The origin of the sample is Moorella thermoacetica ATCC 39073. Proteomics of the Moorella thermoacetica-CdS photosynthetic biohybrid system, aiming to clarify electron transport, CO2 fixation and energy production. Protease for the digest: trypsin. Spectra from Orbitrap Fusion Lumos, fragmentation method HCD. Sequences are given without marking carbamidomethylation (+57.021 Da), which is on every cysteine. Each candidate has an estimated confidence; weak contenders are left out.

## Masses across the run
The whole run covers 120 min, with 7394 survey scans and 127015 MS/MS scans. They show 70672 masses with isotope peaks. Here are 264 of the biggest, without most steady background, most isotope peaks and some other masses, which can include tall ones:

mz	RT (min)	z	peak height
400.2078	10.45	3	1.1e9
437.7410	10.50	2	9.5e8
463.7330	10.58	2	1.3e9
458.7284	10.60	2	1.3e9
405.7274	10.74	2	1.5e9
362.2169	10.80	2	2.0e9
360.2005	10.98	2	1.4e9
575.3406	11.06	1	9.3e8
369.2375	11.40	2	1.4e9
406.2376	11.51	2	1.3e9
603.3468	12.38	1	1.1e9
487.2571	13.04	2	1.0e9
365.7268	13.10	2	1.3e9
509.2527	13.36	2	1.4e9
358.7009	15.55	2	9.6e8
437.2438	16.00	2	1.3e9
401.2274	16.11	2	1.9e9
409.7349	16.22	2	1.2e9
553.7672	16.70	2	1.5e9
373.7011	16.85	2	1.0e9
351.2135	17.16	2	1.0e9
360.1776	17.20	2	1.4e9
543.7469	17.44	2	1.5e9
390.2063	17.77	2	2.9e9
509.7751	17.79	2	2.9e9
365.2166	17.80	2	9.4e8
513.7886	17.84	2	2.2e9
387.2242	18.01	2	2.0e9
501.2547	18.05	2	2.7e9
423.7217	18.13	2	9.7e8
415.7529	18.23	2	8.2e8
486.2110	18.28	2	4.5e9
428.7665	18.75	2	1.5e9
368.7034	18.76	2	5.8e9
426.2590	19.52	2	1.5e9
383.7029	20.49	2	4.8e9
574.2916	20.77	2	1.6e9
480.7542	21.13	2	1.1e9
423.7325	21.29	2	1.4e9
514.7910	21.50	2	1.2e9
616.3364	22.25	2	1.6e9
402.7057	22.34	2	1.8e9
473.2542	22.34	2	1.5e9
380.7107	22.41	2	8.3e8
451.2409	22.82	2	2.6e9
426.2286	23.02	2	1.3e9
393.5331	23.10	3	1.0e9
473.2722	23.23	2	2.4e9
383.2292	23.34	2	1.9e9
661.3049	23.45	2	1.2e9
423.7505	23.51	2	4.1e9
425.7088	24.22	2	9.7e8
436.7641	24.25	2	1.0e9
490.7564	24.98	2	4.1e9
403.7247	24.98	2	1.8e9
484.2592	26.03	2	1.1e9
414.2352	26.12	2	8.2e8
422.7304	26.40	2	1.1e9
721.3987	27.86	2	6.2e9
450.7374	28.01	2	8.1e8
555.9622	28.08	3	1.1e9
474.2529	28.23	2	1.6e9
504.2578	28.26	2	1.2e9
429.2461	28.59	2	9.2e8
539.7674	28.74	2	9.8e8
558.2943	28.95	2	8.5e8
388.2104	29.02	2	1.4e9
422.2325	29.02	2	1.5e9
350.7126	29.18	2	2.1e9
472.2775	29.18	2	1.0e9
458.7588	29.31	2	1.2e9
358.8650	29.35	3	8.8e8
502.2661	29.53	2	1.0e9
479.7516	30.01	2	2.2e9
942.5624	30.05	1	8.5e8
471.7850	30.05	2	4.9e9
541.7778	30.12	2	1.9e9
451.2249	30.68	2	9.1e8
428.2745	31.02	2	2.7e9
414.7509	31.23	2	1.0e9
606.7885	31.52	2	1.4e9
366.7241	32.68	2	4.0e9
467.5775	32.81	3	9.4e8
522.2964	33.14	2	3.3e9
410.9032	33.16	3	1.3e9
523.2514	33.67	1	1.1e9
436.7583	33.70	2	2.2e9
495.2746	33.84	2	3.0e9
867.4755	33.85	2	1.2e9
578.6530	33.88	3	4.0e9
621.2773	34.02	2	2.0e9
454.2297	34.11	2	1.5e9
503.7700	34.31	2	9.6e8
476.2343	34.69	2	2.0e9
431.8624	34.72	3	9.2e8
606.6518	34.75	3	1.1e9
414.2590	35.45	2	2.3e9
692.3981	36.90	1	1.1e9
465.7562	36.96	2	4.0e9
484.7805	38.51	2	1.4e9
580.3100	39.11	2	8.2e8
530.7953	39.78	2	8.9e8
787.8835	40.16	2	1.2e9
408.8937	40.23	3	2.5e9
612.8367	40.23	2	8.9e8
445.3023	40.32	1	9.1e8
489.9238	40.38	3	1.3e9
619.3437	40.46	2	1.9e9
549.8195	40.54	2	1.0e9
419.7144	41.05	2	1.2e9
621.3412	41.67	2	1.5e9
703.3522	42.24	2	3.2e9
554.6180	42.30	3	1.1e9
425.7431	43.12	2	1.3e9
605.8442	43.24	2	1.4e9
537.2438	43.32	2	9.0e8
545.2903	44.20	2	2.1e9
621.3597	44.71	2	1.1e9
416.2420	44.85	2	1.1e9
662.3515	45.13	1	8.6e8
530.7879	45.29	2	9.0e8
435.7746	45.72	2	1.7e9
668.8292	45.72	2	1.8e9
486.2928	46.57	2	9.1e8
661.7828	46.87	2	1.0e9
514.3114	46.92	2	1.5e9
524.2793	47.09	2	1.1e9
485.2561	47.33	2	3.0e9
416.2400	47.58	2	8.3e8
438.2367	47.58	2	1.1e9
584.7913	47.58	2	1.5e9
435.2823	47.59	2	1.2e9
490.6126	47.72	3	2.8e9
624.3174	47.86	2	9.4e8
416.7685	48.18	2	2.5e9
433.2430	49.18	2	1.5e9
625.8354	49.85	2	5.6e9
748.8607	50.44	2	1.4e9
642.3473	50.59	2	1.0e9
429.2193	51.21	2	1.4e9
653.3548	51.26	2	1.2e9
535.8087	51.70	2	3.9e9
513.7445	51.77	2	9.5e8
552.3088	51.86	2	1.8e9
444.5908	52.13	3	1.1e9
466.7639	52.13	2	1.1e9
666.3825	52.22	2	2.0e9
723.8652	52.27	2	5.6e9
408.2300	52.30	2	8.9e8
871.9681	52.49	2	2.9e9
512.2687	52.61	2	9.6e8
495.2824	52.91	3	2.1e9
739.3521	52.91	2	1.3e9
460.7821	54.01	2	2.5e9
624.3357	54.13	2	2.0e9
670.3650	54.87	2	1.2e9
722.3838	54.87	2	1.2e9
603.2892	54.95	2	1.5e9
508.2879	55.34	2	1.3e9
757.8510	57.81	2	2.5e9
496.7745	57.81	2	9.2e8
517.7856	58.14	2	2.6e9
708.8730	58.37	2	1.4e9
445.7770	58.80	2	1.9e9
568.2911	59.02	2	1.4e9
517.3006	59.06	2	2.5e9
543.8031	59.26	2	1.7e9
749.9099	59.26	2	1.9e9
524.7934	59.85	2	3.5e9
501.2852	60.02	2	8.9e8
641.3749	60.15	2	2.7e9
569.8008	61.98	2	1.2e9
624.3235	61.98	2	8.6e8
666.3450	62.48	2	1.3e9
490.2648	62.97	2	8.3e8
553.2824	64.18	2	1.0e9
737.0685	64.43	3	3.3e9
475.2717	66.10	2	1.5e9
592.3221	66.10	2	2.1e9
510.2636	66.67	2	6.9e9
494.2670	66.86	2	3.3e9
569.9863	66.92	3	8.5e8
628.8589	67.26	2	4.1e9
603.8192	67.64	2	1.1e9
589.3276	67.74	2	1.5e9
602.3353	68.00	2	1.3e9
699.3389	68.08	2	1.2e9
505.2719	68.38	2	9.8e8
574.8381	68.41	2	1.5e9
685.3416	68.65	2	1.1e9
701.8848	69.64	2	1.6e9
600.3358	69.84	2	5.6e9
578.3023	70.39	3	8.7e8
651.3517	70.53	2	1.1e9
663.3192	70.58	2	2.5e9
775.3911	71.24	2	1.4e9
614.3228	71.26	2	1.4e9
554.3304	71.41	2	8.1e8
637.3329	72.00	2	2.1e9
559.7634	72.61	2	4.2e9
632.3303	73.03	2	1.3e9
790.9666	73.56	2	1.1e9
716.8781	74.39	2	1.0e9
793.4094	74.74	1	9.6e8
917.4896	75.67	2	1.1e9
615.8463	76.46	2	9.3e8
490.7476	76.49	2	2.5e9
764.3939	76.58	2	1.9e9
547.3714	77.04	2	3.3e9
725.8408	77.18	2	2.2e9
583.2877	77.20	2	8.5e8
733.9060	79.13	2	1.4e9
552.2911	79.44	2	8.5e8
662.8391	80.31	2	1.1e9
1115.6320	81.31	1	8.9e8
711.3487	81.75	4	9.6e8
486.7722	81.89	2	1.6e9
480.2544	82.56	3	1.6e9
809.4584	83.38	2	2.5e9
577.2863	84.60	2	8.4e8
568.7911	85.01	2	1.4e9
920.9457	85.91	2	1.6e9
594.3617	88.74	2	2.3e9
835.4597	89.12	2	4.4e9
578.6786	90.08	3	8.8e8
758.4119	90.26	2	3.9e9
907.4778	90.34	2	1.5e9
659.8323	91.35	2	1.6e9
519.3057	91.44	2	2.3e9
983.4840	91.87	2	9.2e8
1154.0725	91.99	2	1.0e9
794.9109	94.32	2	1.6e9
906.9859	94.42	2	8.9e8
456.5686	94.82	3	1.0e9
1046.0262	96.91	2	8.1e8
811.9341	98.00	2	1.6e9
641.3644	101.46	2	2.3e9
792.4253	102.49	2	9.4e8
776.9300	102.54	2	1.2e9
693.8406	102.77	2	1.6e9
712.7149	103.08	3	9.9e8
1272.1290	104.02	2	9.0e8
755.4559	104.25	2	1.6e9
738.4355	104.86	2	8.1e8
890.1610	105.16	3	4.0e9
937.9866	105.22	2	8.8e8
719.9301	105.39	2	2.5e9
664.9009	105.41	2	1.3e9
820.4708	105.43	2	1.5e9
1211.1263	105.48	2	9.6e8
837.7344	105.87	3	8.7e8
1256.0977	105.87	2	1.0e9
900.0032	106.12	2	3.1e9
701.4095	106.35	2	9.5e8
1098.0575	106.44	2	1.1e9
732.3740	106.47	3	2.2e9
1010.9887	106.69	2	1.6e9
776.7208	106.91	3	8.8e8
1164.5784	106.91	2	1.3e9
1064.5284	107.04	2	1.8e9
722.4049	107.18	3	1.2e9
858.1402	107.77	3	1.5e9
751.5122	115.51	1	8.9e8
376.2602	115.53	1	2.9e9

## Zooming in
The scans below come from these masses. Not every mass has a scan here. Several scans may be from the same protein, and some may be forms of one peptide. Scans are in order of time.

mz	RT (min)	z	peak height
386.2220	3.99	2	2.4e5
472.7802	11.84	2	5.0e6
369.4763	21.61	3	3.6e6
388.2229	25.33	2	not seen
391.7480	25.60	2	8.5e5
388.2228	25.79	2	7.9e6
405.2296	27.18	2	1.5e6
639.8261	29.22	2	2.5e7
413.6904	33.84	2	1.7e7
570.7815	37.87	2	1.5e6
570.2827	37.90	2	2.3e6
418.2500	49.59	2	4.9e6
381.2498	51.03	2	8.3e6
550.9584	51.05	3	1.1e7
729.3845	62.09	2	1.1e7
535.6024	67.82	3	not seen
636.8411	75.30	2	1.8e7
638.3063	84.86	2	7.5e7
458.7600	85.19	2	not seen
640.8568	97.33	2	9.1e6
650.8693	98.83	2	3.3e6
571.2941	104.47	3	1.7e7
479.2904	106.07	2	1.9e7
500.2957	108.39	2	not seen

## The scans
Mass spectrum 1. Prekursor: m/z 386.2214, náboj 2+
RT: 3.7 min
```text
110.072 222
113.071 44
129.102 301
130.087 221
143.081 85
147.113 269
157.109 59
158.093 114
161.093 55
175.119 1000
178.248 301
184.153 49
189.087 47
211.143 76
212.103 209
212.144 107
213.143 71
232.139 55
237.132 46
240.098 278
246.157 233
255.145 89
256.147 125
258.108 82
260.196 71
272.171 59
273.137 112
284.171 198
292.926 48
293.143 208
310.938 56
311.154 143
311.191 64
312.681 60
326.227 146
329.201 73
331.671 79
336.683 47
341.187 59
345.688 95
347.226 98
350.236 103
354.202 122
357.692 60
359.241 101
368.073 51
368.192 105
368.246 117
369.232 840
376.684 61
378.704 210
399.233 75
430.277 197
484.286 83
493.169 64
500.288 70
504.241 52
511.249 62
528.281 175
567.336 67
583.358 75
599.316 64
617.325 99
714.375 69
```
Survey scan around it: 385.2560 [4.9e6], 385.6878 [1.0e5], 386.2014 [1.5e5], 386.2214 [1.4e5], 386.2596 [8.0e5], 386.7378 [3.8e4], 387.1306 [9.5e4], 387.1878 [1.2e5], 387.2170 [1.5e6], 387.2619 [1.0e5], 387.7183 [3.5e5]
Fragment annotation: 147.113 (y1 +K); 260.196 (y2 +L); 347.226 (y3 +S); 484.286 (y4 +H); 583.358 (y5 +V); 189.087 (b2 +ST); 129.102 (y1-18); 130.087 (y1-17); 161.093 (a2); 110.072 (Imm-H)
Assignment: STVHSLK, probable, 85%
From: Helicase-like protein (Moth_0640, Q2RKS1)

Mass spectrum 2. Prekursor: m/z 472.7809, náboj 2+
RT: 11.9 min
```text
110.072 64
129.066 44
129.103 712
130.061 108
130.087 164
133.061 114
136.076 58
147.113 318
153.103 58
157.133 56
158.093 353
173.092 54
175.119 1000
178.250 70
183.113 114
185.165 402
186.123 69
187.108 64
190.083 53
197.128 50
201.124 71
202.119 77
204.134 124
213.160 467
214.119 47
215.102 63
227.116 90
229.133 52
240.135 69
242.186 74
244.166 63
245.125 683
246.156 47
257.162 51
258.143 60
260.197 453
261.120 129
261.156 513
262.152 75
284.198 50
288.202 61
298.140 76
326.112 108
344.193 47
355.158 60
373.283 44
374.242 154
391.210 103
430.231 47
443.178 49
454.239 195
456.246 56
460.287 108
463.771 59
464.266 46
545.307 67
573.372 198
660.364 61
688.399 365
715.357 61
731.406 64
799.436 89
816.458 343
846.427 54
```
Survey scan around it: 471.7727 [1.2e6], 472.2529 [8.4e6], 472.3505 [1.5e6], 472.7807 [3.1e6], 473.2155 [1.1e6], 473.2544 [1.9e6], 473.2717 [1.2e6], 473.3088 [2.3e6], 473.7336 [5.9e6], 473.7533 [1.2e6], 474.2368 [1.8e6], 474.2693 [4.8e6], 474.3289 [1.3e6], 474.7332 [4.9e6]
Fragment annotation: 175.119 (y1 +R); 262.152 (y2 +S); 460.287 (y4 +VV); 573.372 (y5 +I); 688.399 (y6 +D); 816.458 (y7 +Q); 257.162 (b2 +KQ); 158.093 (y1-17); 245.125 (y2-17); 799.436 (y7-17); 240.135 (b2-17); 355.158 (b3-17); 344.193 (a3); 463.771 (precursor-18^2+); 464.266 (precursor-17^2+); 456.246 (int QDIV)
Assignment: KQDIVVSR, confident, 99%
From: Transcriptional regulator, ArsR family (Moth_2195, Q2RGF5)

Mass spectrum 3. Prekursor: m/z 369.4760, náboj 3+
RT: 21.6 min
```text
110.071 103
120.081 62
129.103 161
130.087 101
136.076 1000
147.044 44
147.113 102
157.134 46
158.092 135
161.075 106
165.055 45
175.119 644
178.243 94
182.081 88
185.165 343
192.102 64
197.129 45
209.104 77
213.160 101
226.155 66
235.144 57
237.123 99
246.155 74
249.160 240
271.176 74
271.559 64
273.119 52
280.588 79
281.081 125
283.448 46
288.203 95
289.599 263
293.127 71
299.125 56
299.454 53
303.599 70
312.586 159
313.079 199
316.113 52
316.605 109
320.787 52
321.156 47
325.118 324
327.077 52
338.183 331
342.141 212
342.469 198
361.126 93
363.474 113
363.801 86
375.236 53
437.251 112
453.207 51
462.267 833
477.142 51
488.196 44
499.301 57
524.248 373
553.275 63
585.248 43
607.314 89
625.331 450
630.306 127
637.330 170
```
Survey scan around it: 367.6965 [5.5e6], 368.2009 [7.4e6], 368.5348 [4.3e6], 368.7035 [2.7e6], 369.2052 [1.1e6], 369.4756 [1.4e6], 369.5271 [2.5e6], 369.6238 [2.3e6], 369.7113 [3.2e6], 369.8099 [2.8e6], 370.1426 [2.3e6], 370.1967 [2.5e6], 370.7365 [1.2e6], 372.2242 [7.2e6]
Fragment annotation: no ion series assigned
Assignment: none found

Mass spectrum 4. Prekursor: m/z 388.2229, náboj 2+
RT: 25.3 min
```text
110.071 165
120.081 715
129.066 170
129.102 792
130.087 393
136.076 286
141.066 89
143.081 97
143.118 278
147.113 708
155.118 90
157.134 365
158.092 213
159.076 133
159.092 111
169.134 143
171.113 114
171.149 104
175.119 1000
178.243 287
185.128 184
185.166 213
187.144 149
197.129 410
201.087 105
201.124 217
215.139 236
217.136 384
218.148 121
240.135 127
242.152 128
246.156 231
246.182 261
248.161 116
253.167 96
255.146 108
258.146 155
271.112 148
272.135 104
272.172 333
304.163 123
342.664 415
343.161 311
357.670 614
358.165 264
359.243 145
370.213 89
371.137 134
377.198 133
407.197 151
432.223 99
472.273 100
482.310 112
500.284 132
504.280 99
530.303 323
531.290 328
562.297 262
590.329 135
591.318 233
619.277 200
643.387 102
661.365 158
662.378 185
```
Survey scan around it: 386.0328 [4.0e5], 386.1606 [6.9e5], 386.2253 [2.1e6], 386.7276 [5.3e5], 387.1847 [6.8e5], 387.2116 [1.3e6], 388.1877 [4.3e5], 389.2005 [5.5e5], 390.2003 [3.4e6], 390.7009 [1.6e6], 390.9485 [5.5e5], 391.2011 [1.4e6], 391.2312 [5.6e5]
Fragment annotation: 147.113 (y1 +K); 407.197 (y3 +ME); 591.318 (y5 +AL); 185.128 (b2 +LA); 129.102 (y1-18); 130.087 (y1-17); 258.146 (y2-18); 157.134 (a2)
Assignment: LAALMEK, probable, 95%
From: Uncharacterized protein (Moth_0715, Q2RKK6)

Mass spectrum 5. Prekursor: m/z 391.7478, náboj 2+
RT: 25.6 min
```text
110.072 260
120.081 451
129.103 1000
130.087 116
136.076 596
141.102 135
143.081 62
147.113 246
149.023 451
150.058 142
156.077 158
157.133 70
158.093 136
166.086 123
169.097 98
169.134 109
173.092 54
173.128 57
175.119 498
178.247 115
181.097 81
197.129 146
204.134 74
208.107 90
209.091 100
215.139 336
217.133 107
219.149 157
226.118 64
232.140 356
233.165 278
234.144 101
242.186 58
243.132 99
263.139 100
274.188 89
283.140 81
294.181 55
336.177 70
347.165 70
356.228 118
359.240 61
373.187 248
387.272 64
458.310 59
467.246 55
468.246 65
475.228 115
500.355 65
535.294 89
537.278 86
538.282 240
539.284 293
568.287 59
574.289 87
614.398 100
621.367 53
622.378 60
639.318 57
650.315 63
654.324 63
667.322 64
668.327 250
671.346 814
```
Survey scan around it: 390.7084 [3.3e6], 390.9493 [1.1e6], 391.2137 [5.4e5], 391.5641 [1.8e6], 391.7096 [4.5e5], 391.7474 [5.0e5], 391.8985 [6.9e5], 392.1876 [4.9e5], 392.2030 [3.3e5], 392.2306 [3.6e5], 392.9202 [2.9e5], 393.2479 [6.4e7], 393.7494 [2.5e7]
Fragment annotation: 175.119 (y1 +R); 274.188 (y2 +V); 387.272 (y3 +L); 500.355 (y4 +I); 226.118 (b2 +QP); 283.140 (b3 +G); 158.093 (y1-17); 208.107 (b2-18); 209.091 (b2-17)
Assignment: QPGILVR, probable, 90%
From: Helicase-like protein (Moth_0640, Q2RKS1)

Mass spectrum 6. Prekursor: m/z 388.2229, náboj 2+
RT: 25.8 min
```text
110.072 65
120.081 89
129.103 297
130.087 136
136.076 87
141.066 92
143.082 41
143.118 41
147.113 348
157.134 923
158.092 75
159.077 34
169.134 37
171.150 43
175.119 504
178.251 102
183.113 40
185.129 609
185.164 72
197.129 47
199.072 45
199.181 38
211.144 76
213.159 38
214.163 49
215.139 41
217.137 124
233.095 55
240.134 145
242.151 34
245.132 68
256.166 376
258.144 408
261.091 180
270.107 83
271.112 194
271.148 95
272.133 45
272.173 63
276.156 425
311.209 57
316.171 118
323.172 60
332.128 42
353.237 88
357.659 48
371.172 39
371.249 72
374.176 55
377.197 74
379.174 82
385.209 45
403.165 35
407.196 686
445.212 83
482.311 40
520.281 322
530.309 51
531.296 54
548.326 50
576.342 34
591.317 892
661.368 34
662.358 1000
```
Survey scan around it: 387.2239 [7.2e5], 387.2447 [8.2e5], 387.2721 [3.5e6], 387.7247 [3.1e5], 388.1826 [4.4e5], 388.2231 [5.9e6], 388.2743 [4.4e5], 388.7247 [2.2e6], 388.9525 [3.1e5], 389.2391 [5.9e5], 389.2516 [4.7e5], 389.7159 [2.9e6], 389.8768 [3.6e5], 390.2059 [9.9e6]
Same precursor as scan 4 and at about the same time. Shared peaks include that scan's b2, y1, y3 and y5.
Fragment annotation: 147.113 (y1 +K); 276.156 (y2 +E); 407.196 (y3 +M); 520.281 (y4 +L); 591.317 (y5 +A); 662.358 (y6 +A); 185.129 (b2 +LA); 256.166 (b3 +A); 129.103 (y1-18); 130.087 (y1-17); 258.144 (y2-18); 157.134 (a2); 143.082 (int AA); 217.137 (int LM-28); 233.095 (int ME-28); 245.132 (int LM); 261.091 (int ME); 316.171 (int ALM); 374.176 (int LME); 445.212 (int ALME)
Assignment: LAALMEK, confident, 99%
From: Uncharacterized protein (Moth_0715, Q2RKK6)

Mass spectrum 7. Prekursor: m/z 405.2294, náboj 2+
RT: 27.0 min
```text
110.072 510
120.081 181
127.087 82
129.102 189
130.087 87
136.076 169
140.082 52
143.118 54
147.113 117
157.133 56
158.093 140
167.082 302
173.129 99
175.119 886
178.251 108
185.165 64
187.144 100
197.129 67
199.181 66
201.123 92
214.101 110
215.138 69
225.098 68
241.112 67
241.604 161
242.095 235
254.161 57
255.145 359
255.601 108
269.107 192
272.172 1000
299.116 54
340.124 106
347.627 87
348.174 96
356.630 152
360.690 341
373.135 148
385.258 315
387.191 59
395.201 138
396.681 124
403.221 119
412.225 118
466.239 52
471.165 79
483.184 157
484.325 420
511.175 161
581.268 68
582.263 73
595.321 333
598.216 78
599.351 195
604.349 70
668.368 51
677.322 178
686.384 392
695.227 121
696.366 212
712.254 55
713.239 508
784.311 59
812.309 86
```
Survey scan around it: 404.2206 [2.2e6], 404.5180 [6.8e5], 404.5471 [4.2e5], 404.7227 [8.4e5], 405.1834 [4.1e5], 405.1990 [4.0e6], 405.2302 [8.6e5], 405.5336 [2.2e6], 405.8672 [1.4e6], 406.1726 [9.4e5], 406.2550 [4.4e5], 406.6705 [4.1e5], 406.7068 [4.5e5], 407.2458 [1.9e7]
Fragment annotation: 175.119 (y1 +R); 395.201 (y3 +GY); 595.321 (y5 +SL); 696.366 (y6 +T); 215.138 (b2 +LT); 158.093 (y1-17); 197.129 (b2-18); 187.144 (a2); 136.076 (Imm-Y)
Assignment: LTSLGYR, probable, 95%
From: Helicase-like protein (Moth_0640, Q2RKS1)
Likely co-fragmented peptide: QMMHSDVLPR (3+), giving 272.172 (y2); 385.258 (y3); 484.325 (y4); 599.351 (y5); 686.384 (y6)

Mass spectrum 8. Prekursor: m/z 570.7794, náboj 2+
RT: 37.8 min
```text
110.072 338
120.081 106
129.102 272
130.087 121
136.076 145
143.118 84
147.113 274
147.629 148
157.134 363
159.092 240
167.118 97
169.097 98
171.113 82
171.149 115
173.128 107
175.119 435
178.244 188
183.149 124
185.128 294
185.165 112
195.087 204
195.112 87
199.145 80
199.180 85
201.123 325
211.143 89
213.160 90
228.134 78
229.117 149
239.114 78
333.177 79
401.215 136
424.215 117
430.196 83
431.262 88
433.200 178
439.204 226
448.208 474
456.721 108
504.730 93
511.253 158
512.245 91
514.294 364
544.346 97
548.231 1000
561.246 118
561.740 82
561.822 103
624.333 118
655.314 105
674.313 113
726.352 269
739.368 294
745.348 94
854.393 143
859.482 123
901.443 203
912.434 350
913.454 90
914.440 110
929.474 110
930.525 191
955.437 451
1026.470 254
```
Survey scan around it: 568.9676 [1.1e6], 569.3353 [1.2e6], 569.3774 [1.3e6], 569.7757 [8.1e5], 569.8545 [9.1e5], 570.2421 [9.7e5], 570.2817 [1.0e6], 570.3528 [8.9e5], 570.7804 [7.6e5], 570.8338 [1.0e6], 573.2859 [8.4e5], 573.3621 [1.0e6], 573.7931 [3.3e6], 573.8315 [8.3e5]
Fragment annotation: 147.113 (y1 +K); 424.215 (y3 +NY); 511.253 (y4 +S); 624.333 (y5 +L); 739.368 (y6 +D); 854.393 (y7 +D); 955.437 (y8 +T); 1026.470 (y9 +A); 185.128 (b2 +IA); 129.102 (y1-18); 130.087 (y1-17); 504.730 (y9-18^2+); 167.118 (b2-18); 157.134 (a2); 430.196 (int DLSN); 136.076 (Imm-Y)
Assignment: IATDDLSNYK isolated at M+1, probable, 90%
From: Restriction modification system DNA specificity domain (Moth_1671, Q2RHW6)

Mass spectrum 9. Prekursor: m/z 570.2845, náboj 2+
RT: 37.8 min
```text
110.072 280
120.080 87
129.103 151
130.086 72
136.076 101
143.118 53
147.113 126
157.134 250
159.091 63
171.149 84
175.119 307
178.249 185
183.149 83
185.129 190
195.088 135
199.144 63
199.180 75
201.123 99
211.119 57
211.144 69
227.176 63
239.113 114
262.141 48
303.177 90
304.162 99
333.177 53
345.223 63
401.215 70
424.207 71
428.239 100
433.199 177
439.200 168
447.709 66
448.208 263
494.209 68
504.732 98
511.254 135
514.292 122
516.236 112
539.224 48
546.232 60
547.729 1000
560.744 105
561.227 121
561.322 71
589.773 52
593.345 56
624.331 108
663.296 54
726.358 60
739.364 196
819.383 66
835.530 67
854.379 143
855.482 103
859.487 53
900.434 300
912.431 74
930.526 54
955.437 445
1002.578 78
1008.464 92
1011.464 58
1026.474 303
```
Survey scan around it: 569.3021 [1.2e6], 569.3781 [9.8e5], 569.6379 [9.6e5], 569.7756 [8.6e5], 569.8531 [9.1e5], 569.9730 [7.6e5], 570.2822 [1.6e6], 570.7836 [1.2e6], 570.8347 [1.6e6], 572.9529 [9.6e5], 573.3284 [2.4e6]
Fragment annotation: 147.113 (y1 +K); 511.254 (y4 +SNY); 624.331 (y5 +L); 739.364 (y6 +D); 854.379 (y7 +D); 955.437 (y8 +T); 1026.474 (y9 +A); 185.129 (b2 +IA); 516.236 (b5 +TDD); 129.103 (y1-18); 130.086 (y1-17); 304.162 (y5-17^2+); 1008.464 (y9-18); 504.732 (y9-18^2+); 157.134 (a2); 136.076 (Imm-Y)
Assignment: IATDDLSNYK, confident, 99%
From: Restriction modification system DNA specificity domain (Moth_1671, Q2RHW6)

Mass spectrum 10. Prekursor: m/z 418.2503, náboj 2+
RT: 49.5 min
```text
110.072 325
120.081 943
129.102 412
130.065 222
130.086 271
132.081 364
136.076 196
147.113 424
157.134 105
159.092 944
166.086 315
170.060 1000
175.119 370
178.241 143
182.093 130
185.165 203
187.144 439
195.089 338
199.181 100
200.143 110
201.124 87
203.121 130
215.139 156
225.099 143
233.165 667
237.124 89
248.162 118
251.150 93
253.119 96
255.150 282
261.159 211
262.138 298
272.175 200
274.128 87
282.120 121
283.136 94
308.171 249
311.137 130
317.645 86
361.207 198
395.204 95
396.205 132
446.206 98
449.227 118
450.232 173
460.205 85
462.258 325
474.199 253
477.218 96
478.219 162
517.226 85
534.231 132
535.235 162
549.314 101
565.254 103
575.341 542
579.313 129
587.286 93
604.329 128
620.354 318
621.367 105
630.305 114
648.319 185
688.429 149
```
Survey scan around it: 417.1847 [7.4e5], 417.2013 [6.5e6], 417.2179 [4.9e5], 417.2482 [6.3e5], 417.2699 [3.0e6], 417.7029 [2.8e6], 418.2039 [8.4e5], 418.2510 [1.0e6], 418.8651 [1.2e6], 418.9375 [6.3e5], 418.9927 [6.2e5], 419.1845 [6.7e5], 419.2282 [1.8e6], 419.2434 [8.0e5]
Fragment annotation: 147.113 (y1 +K); 262.138 (y2 +D); 361.207 (y3 +V); 462.258 (y4 +T); 575.341 (y5 +I); 688.429 (y6 +L); 261.159 (b2 +FL); 129.102 (y1-18); 130.086 (y1-17); 233.165 (a2); 120.081 (Imm-F)
Assignment: FLITVDK, confident, 99%
From: Restriction modification system DNA specificity domain (Moth_1671, Q2RHW6)

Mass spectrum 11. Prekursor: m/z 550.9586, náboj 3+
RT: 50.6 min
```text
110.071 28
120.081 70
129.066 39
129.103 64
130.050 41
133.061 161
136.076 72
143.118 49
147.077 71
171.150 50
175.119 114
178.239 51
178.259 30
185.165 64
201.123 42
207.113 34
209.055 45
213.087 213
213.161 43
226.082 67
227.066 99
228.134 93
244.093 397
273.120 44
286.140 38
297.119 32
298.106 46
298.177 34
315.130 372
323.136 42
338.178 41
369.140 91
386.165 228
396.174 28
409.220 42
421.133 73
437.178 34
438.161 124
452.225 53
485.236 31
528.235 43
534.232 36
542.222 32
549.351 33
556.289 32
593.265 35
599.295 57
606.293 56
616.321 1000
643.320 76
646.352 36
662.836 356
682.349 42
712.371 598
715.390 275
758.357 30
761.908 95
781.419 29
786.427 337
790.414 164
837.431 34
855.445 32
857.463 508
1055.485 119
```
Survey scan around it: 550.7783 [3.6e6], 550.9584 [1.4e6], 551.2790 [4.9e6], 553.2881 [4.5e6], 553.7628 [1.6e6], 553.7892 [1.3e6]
Fragment annotation: 175.119 (y1 +R); 409.220 (y3 +YA); 556.289 (y4 +F); 643.320 (y5 +S); 1055.485 (y9); 606.293 (y10^2+ +R); 662.836 (y11^2+ +L); 712.371 (y12^2+ +V); 761.908 (y13^2+ +V); 790.414 (y14^2+ +G); 129.066 (b2 +AG); 228.134 (b3 +V); 781.419 (y14-18^2+); 120.081 (Imm-F); 136.076 (Imm-Y)
Assignment: AGVVLRPAEDSFYAR, confident, 99%
From: Uncharacterized protein (Moth_0715, Q2RKK6)

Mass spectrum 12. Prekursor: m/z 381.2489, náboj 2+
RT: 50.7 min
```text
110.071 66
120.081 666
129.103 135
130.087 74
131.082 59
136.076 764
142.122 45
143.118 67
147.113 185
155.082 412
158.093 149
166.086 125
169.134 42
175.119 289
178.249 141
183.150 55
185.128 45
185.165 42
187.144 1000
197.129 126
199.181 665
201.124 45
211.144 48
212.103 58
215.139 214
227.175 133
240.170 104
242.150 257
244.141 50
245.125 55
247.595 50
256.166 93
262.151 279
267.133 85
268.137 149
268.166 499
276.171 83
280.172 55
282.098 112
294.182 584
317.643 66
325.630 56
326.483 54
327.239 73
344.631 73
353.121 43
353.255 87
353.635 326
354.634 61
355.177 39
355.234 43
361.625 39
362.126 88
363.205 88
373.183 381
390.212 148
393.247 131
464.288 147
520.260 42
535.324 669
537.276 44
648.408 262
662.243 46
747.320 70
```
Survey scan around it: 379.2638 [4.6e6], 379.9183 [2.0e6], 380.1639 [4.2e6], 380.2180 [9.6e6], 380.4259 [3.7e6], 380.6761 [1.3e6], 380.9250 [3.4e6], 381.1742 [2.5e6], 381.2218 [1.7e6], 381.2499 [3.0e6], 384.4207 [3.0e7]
Fragment annotation: 147.113 (y1 +K); 294.182 (y2 +F); 393.247 (y3 +V); 464.288 (y4 +A); 535.324 (y5 +A); 268.166 (y5^2+); 648.408 (y6 +L); 227.175 (b2 +LL); 129.103 (y1-18); 130.087 (y1-17); 276.171 (y2-18); 199.181 (a2); 242.150 (int AAV); 256.166 (int LAA); 355.234 (int LAAV); 120.081 (Imm-F)
Assignment: LLAAVFK, confident, 99%
From: Uncharacterized protein (Moth_0715, Q2RKK6)

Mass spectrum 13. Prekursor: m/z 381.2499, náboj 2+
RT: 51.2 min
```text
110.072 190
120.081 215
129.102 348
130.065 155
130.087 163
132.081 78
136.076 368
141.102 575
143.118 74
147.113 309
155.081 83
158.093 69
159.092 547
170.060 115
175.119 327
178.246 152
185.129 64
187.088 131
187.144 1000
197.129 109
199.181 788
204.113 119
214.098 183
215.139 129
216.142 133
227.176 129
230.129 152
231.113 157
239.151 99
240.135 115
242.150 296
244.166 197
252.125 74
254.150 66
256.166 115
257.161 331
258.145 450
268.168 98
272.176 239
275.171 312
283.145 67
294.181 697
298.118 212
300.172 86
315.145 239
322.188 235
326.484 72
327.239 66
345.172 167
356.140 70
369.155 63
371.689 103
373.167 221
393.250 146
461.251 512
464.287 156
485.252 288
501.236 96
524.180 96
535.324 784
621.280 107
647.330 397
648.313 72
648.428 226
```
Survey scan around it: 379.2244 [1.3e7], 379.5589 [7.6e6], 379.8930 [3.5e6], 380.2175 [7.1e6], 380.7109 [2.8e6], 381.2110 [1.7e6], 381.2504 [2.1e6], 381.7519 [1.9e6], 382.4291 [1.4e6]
Same precursor as scan 12 and at about the same time. Shared peaks include scan 12's b2, y1, y2, y3, y4, y5 and y5^2+.
Fragment annotation: 147.113 (y1 +K); 294.181 (y2 +F); 393.250 (y3 +V); 464.287 (y4 +A); 535.324 (y5 +A); 268.168 (y5^2+); 227.176 (b2 +LL); 129.102 (y1-18); 130.087 (y1-17); 199.181 (a2); 242.150 (int AAV); 256.166 (int LAA); 120.081 (Imm-F)
Assignment: LLAAVFK, confident, 98%
From: Uncharacterized protein (Moth_0715, Q2RKK6)

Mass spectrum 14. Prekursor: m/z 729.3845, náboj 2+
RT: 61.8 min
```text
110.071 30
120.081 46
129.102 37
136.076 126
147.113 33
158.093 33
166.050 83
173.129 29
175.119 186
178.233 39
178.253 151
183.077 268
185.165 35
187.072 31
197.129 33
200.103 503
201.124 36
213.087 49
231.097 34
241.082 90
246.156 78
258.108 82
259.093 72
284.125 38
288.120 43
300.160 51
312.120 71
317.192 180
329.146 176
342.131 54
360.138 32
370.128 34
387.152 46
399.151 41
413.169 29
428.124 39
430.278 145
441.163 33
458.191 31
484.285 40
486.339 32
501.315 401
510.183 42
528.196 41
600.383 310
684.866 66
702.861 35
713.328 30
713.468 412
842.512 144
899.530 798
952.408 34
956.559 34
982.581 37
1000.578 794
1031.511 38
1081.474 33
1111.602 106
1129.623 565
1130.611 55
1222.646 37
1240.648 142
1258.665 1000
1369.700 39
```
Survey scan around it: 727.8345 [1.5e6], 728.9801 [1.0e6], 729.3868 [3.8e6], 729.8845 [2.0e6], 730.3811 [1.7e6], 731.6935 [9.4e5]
Fragment annotation: 175.119 (y1 +R); 246.156 (y2 +A); 317.192 (y3 +A); 430.278 (y4 +L); 501.315 (y5 +A); 600.383 (y6 +V); 713.468 (y7 +L); 842.512 (y8 +E); 899.530 (y9 +G); 1000.578 (y10 +T); 1129.623 (y11 +E); 1258.665 (y12 +E); 200.103 (b2 +AQ); 329.146 (b3 +E); 458.191 (b4 +E); 158.093 (y1-17); 484.285 (y5-17); 1111.602 (y11-18); 1240.648 (y12-18); 1369.700 (y13-17); 684.866 (y13-18^2+); 183.077 (b2-17); 312.120 (b3-17); 441.163 (b4-17); 187.072 (int GE); 213.087 (int ET-18); 231.097 (int ET); 241.082 (int EE-18); 258.108 (int QE); 259.093 (int EE); 288.120 (int ETG); 342.131 (int EET-18); 360.138 (int EET); 387.152 (int QEE)
Assignment: AQEETGELVALAAR, confident, 99%
From: Uncharacterized protein (Moth_0715, Q2RKK6)

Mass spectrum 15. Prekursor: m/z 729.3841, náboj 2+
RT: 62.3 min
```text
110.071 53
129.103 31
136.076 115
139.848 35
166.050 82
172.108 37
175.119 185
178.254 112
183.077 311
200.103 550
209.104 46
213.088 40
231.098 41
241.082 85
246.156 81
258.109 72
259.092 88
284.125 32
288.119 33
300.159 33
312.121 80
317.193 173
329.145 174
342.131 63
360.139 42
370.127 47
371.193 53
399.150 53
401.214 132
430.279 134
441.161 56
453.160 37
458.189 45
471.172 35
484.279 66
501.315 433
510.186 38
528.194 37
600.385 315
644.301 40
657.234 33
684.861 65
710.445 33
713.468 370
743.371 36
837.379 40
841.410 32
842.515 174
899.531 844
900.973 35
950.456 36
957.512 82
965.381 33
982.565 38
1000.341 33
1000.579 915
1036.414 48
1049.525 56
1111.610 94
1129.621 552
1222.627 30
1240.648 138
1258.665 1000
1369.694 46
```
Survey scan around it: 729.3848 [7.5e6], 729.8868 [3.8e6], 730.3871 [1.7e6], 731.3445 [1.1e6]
The same precursor as scan 14 and at about the same time. Shared peaks include scan 14's y5, y6, y7, y8, y9, y10, y11 and y12.
Fragment annotation: 175.119 (y1 +R); 246.156 (y2 +A); 317.193 (y3 +A); 430.279 (y4 +L); 501.315 (y5 +A); 600.385 (y6 +V); 713.468 (y7 +L); 842.515 (y8 +E); 899.531 (y9 +G); 1000.579 (y10 +T); 1129.621 (y11 +E); 1258.665 (y12 +E); 200.103 (b2 +AQ); 329.145 (b3 +E); 458.189 (b4 +E); 982.565 (y10-18); 1111.610 (y11-18); 1240.648 (y12-18); 1369.694 (y13-17); 684.861 (y13-18^2+); 183.077 (b2-17); 312.121 (b3-17); 441.161 (b4-17); 172.108 (a2); 213.088 (int ET-18); 231.098 (int ET); 241.082 (int EE-18); 258.109 (int QE); 259.092 (int EE); 288.119 (int ETG); 342.131 (int EET-18); 360.139 (int EET)
Assignment: AQEETGELVALAAR, confident, 99%
From: Uncharacterized protein (Moth_0715, Q2RKK6)

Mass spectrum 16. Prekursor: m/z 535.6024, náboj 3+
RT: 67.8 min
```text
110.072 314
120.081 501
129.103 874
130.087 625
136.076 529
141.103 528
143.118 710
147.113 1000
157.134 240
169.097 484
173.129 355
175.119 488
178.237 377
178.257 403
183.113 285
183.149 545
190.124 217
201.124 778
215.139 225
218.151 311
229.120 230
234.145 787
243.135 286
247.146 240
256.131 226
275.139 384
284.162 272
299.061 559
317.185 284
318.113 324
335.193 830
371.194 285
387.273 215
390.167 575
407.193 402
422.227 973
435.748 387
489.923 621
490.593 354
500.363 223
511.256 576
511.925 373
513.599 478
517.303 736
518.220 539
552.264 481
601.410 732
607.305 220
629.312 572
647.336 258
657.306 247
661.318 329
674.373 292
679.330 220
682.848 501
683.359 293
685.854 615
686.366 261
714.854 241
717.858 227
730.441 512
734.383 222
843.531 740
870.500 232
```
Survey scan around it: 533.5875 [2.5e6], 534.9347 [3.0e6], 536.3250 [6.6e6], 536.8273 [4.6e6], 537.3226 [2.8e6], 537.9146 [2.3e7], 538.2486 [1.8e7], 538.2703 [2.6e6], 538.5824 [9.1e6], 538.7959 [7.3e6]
Fragment annotation: no ion series assigned
Assignment: not identified

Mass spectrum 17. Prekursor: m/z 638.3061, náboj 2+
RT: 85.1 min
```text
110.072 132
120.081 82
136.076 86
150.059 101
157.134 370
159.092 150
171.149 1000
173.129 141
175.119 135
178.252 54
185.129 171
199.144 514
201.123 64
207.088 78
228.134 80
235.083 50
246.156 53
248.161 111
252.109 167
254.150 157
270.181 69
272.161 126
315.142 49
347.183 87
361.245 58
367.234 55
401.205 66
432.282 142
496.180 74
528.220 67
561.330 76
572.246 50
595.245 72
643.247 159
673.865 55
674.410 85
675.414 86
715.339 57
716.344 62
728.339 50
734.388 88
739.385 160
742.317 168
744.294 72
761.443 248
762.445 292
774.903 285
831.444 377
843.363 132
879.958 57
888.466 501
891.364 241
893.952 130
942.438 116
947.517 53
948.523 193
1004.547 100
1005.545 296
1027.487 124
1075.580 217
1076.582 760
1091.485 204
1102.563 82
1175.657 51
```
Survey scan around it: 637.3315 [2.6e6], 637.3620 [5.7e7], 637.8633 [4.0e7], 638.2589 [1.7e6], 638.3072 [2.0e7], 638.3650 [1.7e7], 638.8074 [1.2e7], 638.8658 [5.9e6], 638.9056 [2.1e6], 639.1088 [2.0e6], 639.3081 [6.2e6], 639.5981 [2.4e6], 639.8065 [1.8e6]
Fragment annotation: 175.119 (y1 +R); 120.081 (Imm-F); 136.076 (Imm-Y)
Assignment: FGEDFIIYDR isolated at M+1, unlikely, 30%
From: Helicase-like protein (Moth_0640, Q2RKS1), if the peptide is right

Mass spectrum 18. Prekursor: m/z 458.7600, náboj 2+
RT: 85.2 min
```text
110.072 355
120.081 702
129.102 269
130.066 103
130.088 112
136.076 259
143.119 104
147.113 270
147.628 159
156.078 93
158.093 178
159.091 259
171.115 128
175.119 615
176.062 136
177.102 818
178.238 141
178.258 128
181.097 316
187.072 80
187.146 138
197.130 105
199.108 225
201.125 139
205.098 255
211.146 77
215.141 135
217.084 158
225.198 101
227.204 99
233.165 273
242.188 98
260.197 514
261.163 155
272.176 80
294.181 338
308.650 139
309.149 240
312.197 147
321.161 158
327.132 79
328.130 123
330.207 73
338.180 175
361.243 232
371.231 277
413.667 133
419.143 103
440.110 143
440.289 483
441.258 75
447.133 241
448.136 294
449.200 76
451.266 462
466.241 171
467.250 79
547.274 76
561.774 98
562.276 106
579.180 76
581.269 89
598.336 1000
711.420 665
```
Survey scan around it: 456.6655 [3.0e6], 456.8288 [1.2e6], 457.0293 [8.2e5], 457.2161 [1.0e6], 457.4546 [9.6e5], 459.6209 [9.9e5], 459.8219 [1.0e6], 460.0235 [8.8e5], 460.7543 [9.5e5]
Fragment annotation: 175.119 (y1 +R); 338.180 (y2 +Y); 451.266 (y3 +I); 598.336 (y4 +F); 711.420 (y5 +L); 205.098 (b2 +GF); 158.093 (y1-17); 177.102 (a2); 120.081 (Imm-F); 136.076 (Imm-Y)
Assignment: GFLFIYR isolated at M+1, confident, 98%
From: Helicase-like protein (Moth_0640, Q2RKS1)

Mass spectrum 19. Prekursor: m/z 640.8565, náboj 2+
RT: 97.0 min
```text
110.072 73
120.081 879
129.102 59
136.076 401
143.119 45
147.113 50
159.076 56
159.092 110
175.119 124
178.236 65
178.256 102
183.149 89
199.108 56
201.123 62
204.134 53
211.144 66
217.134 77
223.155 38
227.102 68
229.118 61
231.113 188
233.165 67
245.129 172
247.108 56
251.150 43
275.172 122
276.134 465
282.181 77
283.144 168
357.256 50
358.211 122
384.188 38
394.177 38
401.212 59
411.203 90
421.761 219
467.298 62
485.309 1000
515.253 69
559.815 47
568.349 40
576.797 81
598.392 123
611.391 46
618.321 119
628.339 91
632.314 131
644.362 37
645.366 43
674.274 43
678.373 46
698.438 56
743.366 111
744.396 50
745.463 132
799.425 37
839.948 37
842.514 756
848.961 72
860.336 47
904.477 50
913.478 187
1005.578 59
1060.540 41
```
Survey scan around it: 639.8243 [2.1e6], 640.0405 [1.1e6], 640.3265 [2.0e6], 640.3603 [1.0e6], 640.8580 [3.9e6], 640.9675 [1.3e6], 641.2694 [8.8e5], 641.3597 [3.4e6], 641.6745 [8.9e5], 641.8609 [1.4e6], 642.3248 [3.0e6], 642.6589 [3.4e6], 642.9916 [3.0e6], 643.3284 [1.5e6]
Fragment annotation: 147.113 (y1 +K); 204.134 (y2 +G); 275.172 (y3 +A); 485.309 (y5 +PL); 598.392 (y6 +I); 745.463 (y7 +F); 842.514 (y8 +P); 421.761 (y8^2+); 1005.578 (y9 +Y); 276.134 (b3 +GAF); 129.102 (y1-18); 183.149 (int IP-28); 211.144 (int IP); 217.134 (int PF-28); 245.129 (int PF); 282.181 (int PLA); 358.211 (int PFI); 568.349 (int PFIPL); 120.081 (Imm-F); 136.076 (Imm-Y)
Assignment: GAFYPFIPLAGK, confident, 99%
From: Uncharacterized protein (Moth_0715, Q2RKK6)
Likely co-fragmented peptide: MHGYQGWFGLDINPER (3+), giving 175.119 (y1); 401.212 (y3); 628.339 (y5); 674.274 (b6); 743.366 (y6); 913.478 (y8); 1060.540 (y9)

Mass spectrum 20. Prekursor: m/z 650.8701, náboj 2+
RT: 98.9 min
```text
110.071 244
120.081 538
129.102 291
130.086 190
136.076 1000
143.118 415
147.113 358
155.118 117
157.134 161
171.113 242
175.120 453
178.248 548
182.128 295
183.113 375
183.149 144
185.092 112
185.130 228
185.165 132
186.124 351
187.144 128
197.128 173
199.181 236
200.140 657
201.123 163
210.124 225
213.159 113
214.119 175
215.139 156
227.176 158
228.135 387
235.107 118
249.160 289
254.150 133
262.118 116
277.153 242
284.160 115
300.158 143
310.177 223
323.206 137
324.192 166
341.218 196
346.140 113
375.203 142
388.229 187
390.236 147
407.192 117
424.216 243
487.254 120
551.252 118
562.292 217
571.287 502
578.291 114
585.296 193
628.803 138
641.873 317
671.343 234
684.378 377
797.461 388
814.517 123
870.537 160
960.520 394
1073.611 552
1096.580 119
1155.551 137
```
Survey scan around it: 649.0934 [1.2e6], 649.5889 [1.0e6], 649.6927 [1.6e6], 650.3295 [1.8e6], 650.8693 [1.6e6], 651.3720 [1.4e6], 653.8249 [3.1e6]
Fragment annotation: 147.113 (y1 +K); 310.177 (y2 +Y); 424.216 (y3 +N); 571.287 (y4 +F); 684.378 (y5 +I); 797.461 (y6 +L); 960.520 (y7 +Y); 1073.611 (y8 +L); 228.135 (b2 +QV); 341.218 (b3 +L); 129.102 (y1-18); 130.086 (y1-17); 407.192 (y3-17); 210.124 (b2-18); 323.206 (b3-18); 324.192 (b3-17); 487.254 (b4-17); 200.140 (a2); 641.873 (precursor-18^2+); 185.165 (int VL-28); 199.181 (int LI-28); 213.159 (int VL); 227.176 (int LI); 249.160 (int LY-28); 262.118 (int FN); 277.153 (int LY); 375.203 (int IFN); 120.081 (Imm-F); 136.076 (Imm-Y)
Assignment: QVLYLIFNYK, confident, 99%
From: Uncharacterized protein (Moth_0715, Q2RKK6)

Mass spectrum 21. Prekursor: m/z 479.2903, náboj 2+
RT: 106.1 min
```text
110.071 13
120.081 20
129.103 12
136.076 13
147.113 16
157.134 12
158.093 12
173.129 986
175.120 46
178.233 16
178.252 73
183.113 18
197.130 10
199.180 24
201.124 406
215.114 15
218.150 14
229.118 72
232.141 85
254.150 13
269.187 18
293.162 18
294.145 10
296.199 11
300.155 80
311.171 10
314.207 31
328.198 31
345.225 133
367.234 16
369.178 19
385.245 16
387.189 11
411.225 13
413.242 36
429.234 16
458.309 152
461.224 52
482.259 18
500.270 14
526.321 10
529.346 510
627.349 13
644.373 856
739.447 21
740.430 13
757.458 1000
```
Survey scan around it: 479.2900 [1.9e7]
Fragment annotation: 175.120 (y1 +R); 232.141 (y2 +G); 345.225 (y3 +L); 458.309 (y4 +L); 529.346 (y5 +A); 644.373 (y6 +D); 757.458 (y7 +L); 201.124 (b2 +SL); 314.207 (b3 +L); 429.234 (b4 +D); 500.270 (b5 +A); 158.093 (y1-17); 215.114 (y2-17); 328.198 (y3-17); 627.349 (y6-17); 739.447 (y7-18); 740.430 (y7-17); 183.113 (b2-18); 296.199 (b3-18); 411.225 (b4-18); 482.259 (b5-18); 173.129 (a2); 229.118 (int LD); 300.155 (int LDA); 413.242 (int LLDA)
Assignment: SLLDALLGR, confident, 99%
From: Uncharacterized protein (Moth_0715, Q2RKK6)

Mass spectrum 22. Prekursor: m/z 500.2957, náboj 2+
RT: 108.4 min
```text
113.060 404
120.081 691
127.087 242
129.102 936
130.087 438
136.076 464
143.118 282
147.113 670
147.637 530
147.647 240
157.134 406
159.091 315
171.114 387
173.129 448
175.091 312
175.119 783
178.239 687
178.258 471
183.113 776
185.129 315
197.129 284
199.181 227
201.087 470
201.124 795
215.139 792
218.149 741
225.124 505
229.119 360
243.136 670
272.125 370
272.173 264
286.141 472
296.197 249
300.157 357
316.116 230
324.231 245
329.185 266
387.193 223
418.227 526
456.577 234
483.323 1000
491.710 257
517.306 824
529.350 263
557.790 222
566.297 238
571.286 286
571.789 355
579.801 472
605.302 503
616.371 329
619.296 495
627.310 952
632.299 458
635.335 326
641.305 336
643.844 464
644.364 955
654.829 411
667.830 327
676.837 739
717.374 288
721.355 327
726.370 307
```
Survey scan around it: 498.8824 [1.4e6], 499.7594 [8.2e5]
Against scan 21, this peptide measures about 42.01 Da heavier. Shared peaks include scan 21's y1, y5 and y6. Shifted by that mass: that scan's b2 to 243.136.
Fragment annotation: 175.119 (y1 +R); 529.350 (y5); 644.364 (y6 +D); 243.136 (b2 +[+42.0106]-SL); 225.124 (b2-18); 215.139 (a2)
Assignment: [+42.0106]-SLLDALLGR, probable, 90%
From: Uncharacterized protein (Moth_0715, Q2RKK6)

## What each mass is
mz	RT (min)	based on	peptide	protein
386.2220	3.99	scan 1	STVHSLK	Helicase-like protein (Q2RKS1)
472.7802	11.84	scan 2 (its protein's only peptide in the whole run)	KQDIVVSR	Transcriptional regulator, ArsR family (Q2RGF5) (rests on one peptide)
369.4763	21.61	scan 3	unlabelled	-
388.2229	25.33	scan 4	LAALMEK	Uncharacterized protein (Q2RKK6)
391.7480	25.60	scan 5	QPGILVR	Helicase-like protein (Q2RKS1)
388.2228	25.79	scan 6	LAALMEK	Uncharacterized protein (Q2RKK6)
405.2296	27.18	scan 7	LTSLGYR	Helicase-like protein (Q2RKS1)
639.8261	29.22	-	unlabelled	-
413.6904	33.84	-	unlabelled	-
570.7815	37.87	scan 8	IATDDLSNYK isolated at M+1	Restriction modification system DNA specificity domain (Q2RHW6)
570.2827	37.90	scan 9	IATDDLSNYK	Restriction modification system DNA specificity domain (Q2RHW6)
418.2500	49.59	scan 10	FLITVDK	Restriction modification system DNA specificity domain (Q2RHW6)
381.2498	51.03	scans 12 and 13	LLAAVFK	Uncharacterized protein (Q2RKK6)
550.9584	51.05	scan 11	AGVVLRPAEDSFYAR	Uncharacterized protein (Q2RKK6)
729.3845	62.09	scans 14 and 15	AQEETGELVALAAR	Uncharacterized protein (Q2RKK6)
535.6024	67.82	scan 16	unlabelled	-
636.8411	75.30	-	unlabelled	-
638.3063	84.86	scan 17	FGEDFIIYDR isolated at M+1 (only a guess)	Helicase-like protein (Q2RKS1), if the peptide is right
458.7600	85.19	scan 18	GFLFIYR isolated at M+1	Helicase-like protein (Q2RKS1)
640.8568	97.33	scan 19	GAFYPFIPLAGK	Uncharacterized protein (Q2RKK6)
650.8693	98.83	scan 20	QVLYLIFNYK	Uncharacterized protein (Q2RKK6)
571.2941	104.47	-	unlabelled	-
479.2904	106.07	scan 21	SLLDALLGR	Uncharacterized protein (Q2RKK6)
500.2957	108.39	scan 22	[+42.0106]-SLLDALLGR	Uncharacterized protein (Q2RKK6)

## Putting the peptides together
- Scans 1, 5, 7 and 18: 4 peptides of Helicase-like protein (Moth_0640, Q2RKS1). These scans cover residues 2-8, 178-184, 528-534 and 814-820 of its 972 residues. Scan 17 may belong here too.
- Scans 4, 6, 11, 12, 13, 14, 15, 19, 20, 21 and 22: 7 peptides of Uncharacterized protein (Moth_0715, Q2RKK6). These scans cover residues 2-10, 43-71, 119-125, 131-140, 142-153 and 165-171 of its 190 residues.
- Scans 8, 9 and 10: 2 peptides of Restriction modification system DNA specificity domain (Moth_1671, Q2RHW6). These scans cover residues 71-80 and 394-400 of its 442 residues.